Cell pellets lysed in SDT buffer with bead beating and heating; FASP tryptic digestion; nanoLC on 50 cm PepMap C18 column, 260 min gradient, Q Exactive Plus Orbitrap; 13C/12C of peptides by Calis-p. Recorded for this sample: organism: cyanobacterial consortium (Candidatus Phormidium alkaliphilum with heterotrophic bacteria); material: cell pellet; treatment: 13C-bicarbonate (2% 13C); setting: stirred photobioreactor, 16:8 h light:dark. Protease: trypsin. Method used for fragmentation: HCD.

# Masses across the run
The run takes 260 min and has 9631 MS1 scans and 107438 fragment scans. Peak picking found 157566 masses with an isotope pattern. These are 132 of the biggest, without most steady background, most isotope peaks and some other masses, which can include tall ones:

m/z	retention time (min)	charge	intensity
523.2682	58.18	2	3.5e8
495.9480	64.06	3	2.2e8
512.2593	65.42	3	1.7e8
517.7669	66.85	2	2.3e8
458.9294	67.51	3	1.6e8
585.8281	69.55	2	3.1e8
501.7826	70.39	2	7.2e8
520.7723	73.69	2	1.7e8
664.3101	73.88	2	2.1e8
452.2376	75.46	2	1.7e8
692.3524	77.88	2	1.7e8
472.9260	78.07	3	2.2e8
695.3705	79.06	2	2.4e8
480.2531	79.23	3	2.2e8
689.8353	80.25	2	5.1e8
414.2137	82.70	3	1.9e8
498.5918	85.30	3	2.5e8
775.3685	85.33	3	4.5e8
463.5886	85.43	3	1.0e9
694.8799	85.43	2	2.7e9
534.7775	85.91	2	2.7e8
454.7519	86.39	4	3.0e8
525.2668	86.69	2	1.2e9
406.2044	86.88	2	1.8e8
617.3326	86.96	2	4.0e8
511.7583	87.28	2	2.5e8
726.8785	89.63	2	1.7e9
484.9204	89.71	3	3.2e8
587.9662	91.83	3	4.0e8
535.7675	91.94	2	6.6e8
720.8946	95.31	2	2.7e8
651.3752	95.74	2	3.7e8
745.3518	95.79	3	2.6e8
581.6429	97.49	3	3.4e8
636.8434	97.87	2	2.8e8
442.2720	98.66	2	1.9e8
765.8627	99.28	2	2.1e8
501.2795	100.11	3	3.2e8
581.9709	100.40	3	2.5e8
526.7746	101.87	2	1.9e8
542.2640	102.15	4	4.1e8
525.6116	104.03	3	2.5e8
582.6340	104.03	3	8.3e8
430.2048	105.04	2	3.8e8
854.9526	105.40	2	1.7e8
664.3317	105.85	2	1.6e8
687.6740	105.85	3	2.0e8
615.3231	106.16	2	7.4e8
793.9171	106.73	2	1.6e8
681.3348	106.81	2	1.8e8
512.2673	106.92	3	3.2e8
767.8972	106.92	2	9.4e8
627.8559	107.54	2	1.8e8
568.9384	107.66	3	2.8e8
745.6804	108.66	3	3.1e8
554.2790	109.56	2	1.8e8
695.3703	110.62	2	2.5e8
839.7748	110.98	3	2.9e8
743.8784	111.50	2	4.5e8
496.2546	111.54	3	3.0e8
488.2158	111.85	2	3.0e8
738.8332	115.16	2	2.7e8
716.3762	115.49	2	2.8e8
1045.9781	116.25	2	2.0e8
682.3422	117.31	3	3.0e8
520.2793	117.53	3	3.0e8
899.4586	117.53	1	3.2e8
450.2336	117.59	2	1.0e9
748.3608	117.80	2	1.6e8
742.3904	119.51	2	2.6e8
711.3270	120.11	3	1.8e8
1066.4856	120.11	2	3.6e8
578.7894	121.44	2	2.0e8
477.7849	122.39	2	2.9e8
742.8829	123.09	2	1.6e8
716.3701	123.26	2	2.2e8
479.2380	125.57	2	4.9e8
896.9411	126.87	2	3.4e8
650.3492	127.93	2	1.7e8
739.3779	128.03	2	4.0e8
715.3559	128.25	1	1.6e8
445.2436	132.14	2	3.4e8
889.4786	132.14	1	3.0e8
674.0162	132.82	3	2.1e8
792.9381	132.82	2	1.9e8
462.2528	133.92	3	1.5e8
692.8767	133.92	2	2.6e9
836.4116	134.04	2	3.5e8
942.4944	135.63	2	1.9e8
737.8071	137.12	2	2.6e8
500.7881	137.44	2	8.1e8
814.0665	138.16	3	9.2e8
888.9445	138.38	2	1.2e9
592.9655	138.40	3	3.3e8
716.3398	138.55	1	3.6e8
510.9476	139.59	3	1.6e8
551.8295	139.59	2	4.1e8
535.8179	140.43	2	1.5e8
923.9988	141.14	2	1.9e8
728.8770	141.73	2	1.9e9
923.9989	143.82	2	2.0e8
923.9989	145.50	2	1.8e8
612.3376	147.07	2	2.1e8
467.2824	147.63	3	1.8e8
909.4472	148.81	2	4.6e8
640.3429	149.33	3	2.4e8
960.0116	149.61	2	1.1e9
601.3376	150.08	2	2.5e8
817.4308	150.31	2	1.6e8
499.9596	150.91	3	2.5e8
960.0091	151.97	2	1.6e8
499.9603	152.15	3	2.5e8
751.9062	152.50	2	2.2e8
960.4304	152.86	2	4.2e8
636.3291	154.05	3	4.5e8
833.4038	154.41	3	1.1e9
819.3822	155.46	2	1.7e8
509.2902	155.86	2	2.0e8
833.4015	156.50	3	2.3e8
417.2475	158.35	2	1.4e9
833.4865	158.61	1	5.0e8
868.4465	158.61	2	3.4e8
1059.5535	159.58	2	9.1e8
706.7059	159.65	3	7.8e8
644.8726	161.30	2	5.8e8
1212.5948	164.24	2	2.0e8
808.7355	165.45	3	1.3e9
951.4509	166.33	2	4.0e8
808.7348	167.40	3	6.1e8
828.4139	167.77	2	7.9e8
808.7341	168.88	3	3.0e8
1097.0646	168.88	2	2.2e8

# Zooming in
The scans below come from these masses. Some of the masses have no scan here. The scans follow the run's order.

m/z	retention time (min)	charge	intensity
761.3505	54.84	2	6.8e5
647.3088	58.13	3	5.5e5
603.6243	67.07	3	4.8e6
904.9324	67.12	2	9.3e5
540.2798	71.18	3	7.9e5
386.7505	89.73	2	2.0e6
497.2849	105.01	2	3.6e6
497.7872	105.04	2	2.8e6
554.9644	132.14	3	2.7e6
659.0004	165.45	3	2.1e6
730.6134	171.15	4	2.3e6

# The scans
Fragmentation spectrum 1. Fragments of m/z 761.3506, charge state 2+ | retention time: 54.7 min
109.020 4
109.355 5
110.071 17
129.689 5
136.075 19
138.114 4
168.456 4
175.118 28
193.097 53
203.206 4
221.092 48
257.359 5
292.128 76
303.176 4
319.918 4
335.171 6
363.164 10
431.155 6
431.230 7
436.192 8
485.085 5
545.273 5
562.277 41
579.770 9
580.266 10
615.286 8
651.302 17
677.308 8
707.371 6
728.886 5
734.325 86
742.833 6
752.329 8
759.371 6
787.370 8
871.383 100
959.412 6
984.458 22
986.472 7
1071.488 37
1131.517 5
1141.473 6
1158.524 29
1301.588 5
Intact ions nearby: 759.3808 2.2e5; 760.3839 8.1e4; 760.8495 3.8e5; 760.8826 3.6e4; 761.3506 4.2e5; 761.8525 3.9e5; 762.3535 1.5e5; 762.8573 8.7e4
Call: GYAASSLHGDMQQR via the M+1 peak
Certainty: confident
Alternative assignments: -
Annotation:
- y7+, 871.383
- y6+, 734.325
- b3+, 292.128
- a2+, 193.097
- b2+, 221.092
- y4+, 562.277
- y9+, 1071.488
- y10+, 1158.524
- y1+, 175.118
- y8+, 984.458
- immonium Y, 136.075
- immonium H, 110.071
- b4+, 363.164
- y10++, 579.770
- y11++, 615.286
- y7++, 436.192
- precursor-NH3++, 752.329
- b8+, 787.370
- y5+, 677.308
- y3+, 431.230
- a4+, 335.171
- a8+, 759.371
- b10+, 959.412
- y2+, 303.176

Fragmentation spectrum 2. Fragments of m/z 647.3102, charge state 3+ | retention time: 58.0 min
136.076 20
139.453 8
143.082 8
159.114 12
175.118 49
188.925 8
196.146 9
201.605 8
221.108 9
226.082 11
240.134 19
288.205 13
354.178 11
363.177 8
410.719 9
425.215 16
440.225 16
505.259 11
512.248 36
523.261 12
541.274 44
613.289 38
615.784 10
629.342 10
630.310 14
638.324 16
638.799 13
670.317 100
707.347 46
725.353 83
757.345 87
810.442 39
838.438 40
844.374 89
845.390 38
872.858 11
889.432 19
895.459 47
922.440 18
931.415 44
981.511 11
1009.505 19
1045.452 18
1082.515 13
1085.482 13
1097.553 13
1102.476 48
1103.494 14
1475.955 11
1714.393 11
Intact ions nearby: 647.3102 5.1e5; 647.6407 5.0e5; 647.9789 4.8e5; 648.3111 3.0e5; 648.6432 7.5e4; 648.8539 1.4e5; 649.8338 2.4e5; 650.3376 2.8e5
Call: RPGETPSLGGGSSSGTSSYR
Certainty: confident
Alternative assignments: -
Annotation:
- y6+, 670.317
- y8+, 844.374
- y7+, 757.345
- b7+, 725.353
- y1+, 175.118
- y12+, 1102.476
- b9+, 895.459
- b7-H2O+, 707.347
- b5+, 541.274
- y9+, 931.415
- b8+, 838.438
- a8+, 810.442
- y5+, 613.289
- y4+, 512.248
- immonium Y, 136.076
- b11+, 1009.505
- y11+, 1045.452
- y3+, 425.215
- b6+, 638.324
- b4+, 440.225
- b5-H2O+, 523.261
- b11++, 505.259
- b7-H2O++, 354.178
- a11+, 981.511
- b8-H2O++, 410.719
- b7++, 363.177

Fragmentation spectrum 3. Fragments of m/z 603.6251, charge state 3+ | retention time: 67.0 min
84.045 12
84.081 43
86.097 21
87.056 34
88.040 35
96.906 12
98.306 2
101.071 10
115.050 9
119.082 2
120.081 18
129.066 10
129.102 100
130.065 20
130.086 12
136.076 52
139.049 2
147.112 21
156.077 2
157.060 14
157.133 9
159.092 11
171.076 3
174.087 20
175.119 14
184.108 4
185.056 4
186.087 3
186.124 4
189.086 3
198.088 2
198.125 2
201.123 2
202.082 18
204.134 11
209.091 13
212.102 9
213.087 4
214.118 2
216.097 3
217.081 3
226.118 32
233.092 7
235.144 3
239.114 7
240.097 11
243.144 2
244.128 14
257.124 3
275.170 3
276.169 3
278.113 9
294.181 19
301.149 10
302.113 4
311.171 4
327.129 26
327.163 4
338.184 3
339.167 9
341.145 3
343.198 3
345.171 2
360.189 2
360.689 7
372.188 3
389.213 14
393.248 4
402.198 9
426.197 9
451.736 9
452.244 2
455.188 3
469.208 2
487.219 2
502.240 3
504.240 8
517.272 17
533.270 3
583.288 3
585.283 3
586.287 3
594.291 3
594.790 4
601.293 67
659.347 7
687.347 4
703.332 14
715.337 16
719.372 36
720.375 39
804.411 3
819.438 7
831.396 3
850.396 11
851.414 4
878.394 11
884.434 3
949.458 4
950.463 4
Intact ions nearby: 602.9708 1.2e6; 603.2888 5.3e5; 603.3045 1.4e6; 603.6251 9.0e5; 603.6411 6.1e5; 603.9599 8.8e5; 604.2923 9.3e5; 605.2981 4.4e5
Call: DKTGKDWVYDPDNAGK
Certainty: fairly confident
Alternative assignments: -
Annotation:
- y1-H2O+, 129.102
- y6+, 601.293
- immonium Y, 136.076
- immonium K-NH3, 84.081
- a1+, 88.040
- immonium N, 87.056
- b2-H2O+, 226.118
- PDN internal, 327.129
- y1+, 147.112
- y4+, 389.213
- b2+, 244.128
- y1-NH3+, 130.086
- immonium W, 159.092
- y2+, 204.134
- y6++, 301.149
- b4+, 402.198
- y5+, 504.240
- b3-H2O+, 327.163
- y2-H2O+, 186.124
- b7+, 831.396
- y3+, 275.170
- y4-NH3+, 372.188
- PDNAG internal, 455.188

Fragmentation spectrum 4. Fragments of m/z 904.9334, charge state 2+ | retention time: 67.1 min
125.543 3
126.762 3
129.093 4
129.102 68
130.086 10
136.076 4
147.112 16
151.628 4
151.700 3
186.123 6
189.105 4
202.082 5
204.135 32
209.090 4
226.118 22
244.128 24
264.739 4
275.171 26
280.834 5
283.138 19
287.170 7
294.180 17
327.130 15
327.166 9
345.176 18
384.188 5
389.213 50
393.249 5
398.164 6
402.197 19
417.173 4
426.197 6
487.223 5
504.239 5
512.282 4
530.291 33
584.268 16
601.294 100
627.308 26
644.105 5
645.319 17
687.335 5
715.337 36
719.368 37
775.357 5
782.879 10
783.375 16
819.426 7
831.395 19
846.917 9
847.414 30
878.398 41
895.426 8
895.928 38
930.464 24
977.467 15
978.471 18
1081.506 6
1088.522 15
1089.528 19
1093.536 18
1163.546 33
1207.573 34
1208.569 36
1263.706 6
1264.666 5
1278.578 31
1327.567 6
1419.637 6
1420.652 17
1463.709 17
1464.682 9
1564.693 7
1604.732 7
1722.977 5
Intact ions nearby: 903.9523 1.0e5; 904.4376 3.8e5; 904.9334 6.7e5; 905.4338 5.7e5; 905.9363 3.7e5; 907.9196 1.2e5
Same neutral mass as scan 3, at another charge and at about the same time. The peaks in common include scan 3's b4+, b7+, y1+, y2+, y3+, y4+, y5+ and y6+.
Call: DKTGKDWVYDPDNAGK
Certainty: fairly confident
Alternative assignments: -
Annotation:
- y6+, 601.294
- y1-H2O+, 129.102
- y4+, 389.213
- precursor-H2O++, 895.928
- b10+, 1208.569
- b5+, 530.291
- y2+, 204.135
- y15++, 847.414
- y3+, 275.171
- b6-H2O+, 627.308
- b8+, 930.464
- b2+, 244.128
- b2-H2O+, 226.118
- b7+, 831.395
- b4+, 402.197
- b3+, 345.176
- b9+, 1093.536
- b6+, 645.319
- b12+, 1420.652
- y6-NH3+, 584.268
- y1+, 147.112
- y14++, 783.375
- PDN internal, 327.130
- y1-NH3+, 130.086
- b3-H2O+, 327.166
- y13+, 1464.682
- KTG internal, 287.170
- PDNA internal, 398.164
- y2-H2O+, 186.123
- y5+, 504.239
- y5-NH3+, 487.223
- b4-H2O+, 384.188
- b5-H2O+, 512.282
- immonium Y, 136.076

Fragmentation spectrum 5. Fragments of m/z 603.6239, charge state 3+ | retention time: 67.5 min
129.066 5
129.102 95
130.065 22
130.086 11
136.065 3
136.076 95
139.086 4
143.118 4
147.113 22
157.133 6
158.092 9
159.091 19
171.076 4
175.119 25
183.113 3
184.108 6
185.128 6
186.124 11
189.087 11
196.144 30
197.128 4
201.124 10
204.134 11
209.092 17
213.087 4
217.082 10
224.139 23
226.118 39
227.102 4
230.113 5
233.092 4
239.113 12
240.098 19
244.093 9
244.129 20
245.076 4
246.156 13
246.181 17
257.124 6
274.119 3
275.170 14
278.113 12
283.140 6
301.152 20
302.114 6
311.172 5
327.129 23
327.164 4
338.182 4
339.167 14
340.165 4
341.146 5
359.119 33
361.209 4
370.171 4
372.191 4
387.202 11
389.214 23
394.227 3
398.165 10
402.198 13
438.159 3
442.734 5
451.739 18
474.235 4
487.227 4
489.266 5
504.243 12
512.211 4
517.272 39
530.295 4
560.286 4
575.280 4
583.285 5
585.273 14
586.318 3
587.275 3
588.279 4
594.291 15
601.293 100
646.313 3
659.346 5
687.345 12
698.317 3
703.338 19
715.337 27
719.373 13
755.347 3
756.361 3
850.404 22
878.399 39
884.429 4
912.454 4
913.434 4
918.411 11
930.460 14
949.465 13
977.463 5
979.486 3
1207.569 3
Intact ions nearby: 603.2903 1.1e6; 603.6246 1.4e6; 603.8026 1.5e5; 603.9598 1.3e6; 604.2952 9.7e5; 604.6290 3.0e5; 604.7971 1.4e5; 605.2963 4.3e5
Same neutral mass as scan 4, in a different charge state and at about the same time. Shared peaks include scan 4's b5+, b8+, y1+, y2+, y3+, y4+, y5+ and y6+.
Call: DKTGKDWVYDPDNAGK
Certainty: fairly confident
Alternative assignments: -
Annotation:
- y6+, 601.293
- immonium Y, 136.076
- y1-H2O+, 129.102
- b2-H2O+, 226.118
- PDN internal, 327.129
- y4+, 389.214
- y1+, 147.113
- b2+, 244.129
- y6++, 301.152
- immonium W, 159.091
- y3+, 275.170
- b8+, 930.460
- b4+, 402.198
- y5+, 504.243
- y2+, 204.134
- y2-H2O+, 186.124
- y1-NH3+, 130.086
- PDNA internal, 398.165
- y6-H2O+, 583.285
- b5+, 530.295
- b8-H2O+, 912.454
- b3-H2O+, 327.164
- b2-NH3+, 227.102
- b8-NH3+, 913.434
- GKDW internal, 487.227
- y4-NH3+, 372.191

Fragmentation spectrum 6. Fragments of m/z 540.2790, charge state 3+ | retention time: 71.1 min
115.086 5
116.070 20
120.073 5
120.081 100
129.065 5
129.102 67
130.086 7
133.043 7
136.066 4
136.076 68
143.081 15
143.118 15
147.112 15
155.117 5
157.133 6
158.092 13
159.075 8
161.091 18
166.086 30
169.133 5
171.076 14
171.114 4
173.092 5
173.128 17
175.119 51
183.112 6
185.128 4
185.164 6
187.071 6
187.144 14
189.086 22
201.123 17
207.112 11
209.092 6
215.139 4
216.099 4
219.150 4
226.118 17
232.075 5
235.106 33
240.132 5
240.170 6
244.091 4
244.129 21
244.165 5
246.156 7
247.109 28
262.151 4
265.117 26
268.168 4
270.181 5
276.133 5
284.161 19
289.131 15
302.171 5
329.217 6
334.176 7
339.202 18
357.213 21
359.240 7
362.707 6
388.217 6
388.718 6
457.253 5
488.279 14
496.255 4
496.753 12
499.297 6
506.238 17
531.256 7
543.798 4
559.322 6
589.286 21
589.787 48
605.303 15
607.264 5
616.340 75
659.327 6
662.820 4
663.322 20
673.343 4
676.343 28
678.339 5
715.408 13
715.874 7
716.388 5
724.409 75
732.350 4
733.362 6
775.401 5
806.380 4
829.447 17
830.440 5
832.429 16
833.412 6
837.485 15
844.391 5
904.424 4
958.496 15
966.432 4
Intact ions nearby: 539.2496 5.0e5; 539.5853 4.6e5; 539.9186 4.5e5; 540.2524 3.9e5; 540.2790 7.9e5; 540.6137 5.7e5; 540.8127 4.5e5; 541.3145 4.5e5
Call: STLAC(cam)KENVGAEIAR
Certainty: confident
Alternative assignments: -
Annotation:
- y6+, 616.340
- y1+, 175.119
- b2+, 189.086
- b3-H2O+, 284.161
- a2+, 161.091
- y8+, 829.447
- y9+, 958.496
- y4+, 488.279
- b2-H2O+, 171.076
- y7+, 715.408
- y1-NH3+, 158.092
- y13++, 715.874
- y3+, 359.240
- immonium C(cam), 133.043
- y2+, 246.156
- y5+, 559.322
- y12++, 659.327
- b3+, 302.171
- b13-H2O++, 678.339
- b8+, 904.424
- y10++, 543.798

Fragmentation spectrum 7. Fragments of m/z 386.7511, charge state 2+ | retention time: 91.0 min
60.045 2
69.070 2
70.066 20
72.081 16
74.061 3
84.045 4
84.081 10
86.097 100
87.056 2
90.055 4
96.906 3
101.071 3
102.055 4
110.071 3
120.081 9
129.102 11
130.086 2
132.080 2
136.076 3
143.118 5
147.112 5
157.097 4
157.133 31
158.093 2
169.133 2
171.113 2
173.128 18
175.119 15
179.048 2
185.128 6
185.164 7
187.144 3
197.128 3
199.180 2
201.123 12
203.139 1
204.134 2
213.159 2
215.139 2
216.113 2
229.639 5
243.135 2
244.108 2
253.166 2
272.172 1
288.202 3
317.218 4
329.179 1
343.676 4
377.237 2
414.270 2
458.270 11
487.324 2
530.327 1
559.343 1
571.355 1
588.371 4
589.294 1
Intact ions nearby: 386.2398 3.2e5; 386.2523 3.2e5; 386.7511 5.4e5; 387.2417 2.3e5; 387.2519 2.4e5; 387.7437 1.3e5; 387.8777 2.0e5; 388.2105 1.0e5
Call: IAGSIAIK
Certainty: fairly confident
Alternative assignments: -
Annotation:
- immonium L/I, 86.097
- a2+, 157.133
- y1-H2O+, 129.102
- immonium K-NH3, 84.081
- b2+, 185.128
- y1+, 147.112
- y6+, 588.371
- y1-NH3+, 130.086
- immonium S, 60.045
- b4+, 329.179
- y6-NH3+, 571.355

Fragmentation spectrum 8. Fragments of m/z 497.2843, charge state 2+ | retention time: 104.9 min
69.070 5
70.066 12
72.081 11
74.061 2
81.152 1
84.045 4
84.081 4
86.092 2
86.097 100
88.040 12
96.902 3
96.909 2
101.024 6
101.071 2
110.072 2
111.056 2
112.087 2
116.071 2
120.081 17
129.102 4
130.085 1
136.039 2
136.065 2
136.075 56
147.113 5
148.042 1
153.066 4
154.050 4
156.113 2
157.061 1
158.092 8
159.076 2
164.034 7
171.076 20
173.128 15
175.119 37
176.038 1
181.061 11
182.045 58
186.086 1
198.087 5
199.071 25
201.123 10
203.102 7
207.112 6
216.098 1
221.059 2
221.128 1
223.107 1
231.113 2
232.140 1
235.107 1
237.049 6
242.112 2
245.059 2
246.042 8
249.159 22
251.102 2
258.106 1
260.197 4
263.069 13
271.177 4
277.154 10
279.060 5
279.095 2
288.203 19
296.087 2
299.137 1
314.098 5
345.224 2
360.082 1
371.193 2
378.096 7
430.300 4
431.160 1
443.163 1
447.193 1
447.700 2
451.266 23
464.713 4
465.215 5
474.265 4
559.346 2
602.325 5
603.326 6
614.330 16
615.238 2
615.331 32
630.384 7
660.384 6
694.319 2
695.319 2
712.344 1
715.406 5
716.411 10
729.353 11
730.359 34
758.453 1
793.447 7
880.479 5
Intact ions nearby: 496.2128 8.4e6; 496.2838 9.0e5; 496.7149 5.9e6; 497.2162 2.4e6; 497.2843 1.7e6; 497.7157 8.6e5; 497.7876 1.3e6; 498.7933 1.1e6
Call: ISYAEGLIK
Certainty: confident
Alternative assignments: -
Annotation:
- immonium L/I, 86.097
- immonium Y, 136.075
- a2+, 173.128
- b2+, 201.123
- y6+, 630.384
- y7+, 793.447
- y8+, 880.479
- y1+, 147.113
- immonium K-NH3, 84.081
- immonium E-H2O, 84.045
- y2+, 260.197
- y4+, 430.300
- y1-H2O+, 129.102
- AEGL internal, 371.193
- y5+, 559.346
- y1-NH3+, 130.085
- AEG internal, 258.106
Probable co-eluting peptide: DM(ox)DYYLR (2+, m/z 496.21): y1+ 175.119, b2+ 263.069, y2+ 288.203, b3+ 378.096, y3+ 451.266, y4+ 614.330, y5+ 729.353

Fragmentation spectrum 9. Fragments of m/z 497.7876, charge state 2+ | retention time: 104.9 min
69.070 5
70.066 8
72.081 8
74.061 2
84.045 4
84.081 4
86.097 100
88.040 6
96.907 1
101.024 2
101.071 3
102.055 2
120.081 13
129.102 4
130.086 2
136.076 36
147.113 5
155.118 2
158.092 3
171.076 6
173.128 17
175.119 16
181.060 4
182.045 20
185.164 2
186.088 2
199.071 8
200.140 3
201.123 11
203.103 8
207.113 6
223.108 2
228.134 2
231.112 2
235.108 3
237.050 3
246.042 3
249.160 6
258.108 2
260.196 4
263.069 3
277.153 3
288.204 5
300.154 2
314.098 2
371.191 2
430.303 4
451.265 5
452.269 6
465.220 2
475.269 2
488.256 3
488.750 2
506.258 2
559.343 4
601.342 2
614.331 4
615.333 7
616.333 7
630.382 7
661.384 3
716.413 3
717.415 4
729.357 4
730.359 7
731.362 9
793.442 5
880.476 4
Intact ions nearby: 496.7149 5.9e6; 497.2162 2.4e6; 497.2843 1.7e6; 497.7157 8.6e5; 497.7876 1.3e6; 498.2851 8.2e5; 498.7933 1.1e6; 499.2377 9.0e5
Call: ISYAEGLIK via the M+1 peak
Certainty: fairly confident
Alternative assignments: -
Annotation:
- immonium L/I, 86.097
- immonium Y, 136.076
- a2+, 173.128
- b2+, 201.123
- y6+, 630.382
- YA-CO internal, 207.113
- y7+, 793.442
- y1+, 147.113
- immonium E-H2O, 84.045
- y1-H2O+, 129.102
- y5+, 559.343
- y4+, 430.303
- y8+, 880.476
- y2+, 260.196
- immonium K-NH3, 84.081
- YA internal, 235.108
- y1-NH3+, 130.086
- EGL internal, 300.154
- AEG internal, 258.108
- AEGL internal, 371.191
- immonium E, 102.055

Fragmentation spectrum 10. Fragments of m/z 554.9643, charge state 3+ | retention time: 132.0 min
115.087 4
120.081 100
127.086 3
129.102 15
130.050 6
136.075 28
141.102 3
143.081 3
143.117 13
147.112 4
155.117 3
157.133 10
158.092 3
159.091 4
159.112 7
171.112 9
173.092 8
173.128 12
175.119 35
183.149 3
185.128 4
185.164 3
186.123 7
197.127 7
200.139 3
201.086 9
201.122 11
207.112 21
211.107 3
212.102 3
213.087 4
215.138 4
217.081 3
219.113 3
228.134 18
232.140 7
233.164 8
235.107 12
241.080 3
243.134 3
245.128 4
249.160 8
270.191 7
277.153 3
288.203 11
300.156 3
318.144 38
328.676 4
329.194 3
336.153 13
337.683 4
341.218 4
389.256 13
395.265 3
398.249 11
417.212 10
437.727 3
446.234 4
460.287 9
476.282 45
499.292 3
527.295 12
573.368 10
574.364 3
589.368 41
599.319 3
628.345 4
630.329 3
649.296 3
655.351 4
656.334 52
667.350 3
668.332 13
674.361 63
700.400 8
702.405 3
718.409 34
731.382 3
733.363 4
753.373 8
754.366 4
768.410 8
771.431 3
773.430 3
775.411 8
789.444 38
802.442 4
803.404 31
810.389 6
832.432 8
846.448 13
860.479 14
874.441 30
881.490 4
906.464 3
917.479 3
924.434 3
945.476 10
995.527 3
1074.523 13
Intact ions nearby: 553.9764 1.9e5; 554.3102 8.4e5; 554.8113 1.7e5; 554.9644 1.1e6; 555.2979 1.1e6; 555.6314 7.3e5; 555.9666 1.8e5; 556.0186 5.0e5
Call: RLQEEFAAELSTLR
Certainty: confident
Alternative assignments: -
Annotation:
- immonium F, 120.081
- b5+, 656.334
- y4+, 476.282
- y5+, 589.368
- y7+, 789.444
- y1+, 175.119
- y6+, 718.409
- b6+, 803.404
- b7+, 874.441
- y8+, 860.479
- y3+, 389.256
- b9+, 1074.523
- a7+, 846.448
- b4+, 527.295
- LS-CO internal, 173.128
- y2+, 288.203
- b3+, 398.249
- LS internal, 201.122
- b8+, 945.476
- AE internal, 201.086
- AE-CO internal, 173.092
- a6+, 775.411
- y6-H2O+, 700.400
- b2+, 270.191
- y3-H2O++, 186.123
- TL-H2O internal, 197.127
- AA-CO internal, 115.087
- b5++, 328.676
- TL internal, 215.138
- a5+, 628.345
- b2-NH3++, 127.086
- y1-NH3+, 158.092
- AA internal, 143.081
- b7++, 437.727
- FA internal, 219.113
- y7-H2O+, 771.431
- EL internal, 243.134
- a8+, 917.479

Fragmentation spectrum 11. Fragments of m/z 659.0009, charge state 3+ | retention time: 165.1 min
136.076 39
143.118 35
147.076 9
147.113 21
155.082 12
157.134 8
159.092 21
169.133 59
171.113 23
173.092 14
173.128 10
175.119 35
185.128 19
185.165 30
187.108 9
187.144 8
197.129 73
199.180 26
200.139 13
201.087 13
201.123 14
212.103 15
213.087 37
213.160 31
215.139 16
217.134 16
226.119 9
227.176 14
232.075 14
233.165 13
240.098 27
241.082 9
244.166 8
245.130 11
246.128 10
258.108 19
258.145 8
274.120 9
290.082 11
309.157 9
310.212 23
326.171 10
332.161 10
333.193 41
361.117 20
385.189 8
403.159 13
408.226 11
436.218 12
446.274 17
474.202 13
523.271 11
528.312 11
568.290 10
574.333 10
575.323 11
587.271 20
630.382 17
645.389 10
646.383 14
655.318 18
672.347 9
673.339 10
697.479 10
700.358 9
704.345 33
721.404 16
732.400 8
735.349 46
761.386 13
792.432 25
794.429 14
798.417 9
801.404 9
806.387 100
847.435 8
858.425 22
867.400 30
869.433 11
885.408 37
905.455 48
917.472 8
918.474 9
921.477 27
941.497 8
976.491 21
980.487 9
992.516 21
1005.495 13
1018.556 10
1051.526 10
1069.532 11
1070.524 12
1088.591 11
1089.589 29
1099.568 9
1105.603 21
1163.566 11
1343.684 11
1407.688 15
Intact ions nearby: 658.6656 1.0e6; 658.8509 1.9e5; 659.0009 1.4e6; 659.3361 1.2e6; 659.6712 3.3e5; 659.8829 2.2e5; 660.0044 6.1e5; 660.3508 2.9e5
Call: EAAKWSPDLAVAC(cam)ELWK via the M+1 peak
Certainty: confident
Alternative assignments: -
Annotation:
- y6+, 806.387
- y7+, 905.455
- y5+, 735.349
- y2+, 333.193
- b8+, 885.408
- b8-H2O+, 867.400
- y8+, 976.491
- y1+, 147.113
- immonium W, 159.092
- AC(cam)E internal, 361.117
- b6-H2O+, 655.318
- y3+, 446.274
- a2+, 173.092
- AC(cam)EL internal, 474.202
- b2+, 201.087
- y4+, 575.323
- b10+, 1069.532
- b5-H2O+, 568.290
- b10-H2O+, 1051.526
- PDL internal, 326.171
- b9-H2O+, 980.487

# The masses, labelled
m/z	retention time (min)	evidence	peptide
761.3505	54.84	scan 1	GYAASSLHGDMQQR via the M+1 peak
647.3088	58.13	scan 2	RPGETPSLGGGSSSGTSSYR
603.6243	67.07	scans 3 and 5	DKTGKDWVYDPDNAGK
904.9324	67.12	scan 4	DKTGKDWVYDPDNAGK
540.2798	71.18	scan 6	STLAC(cam)KENVGAEIAR
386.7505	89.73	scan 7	IAGSIAIK
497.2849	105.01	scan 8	ISYAEGLIK
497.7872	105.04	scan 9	ISYAEGLIK via the M+1 peak
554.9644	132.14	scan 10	RLQEEFAAELSTLR
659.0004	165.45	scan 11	EAAKWSPDLAVAC(cam)ELWK via the M+1 peak
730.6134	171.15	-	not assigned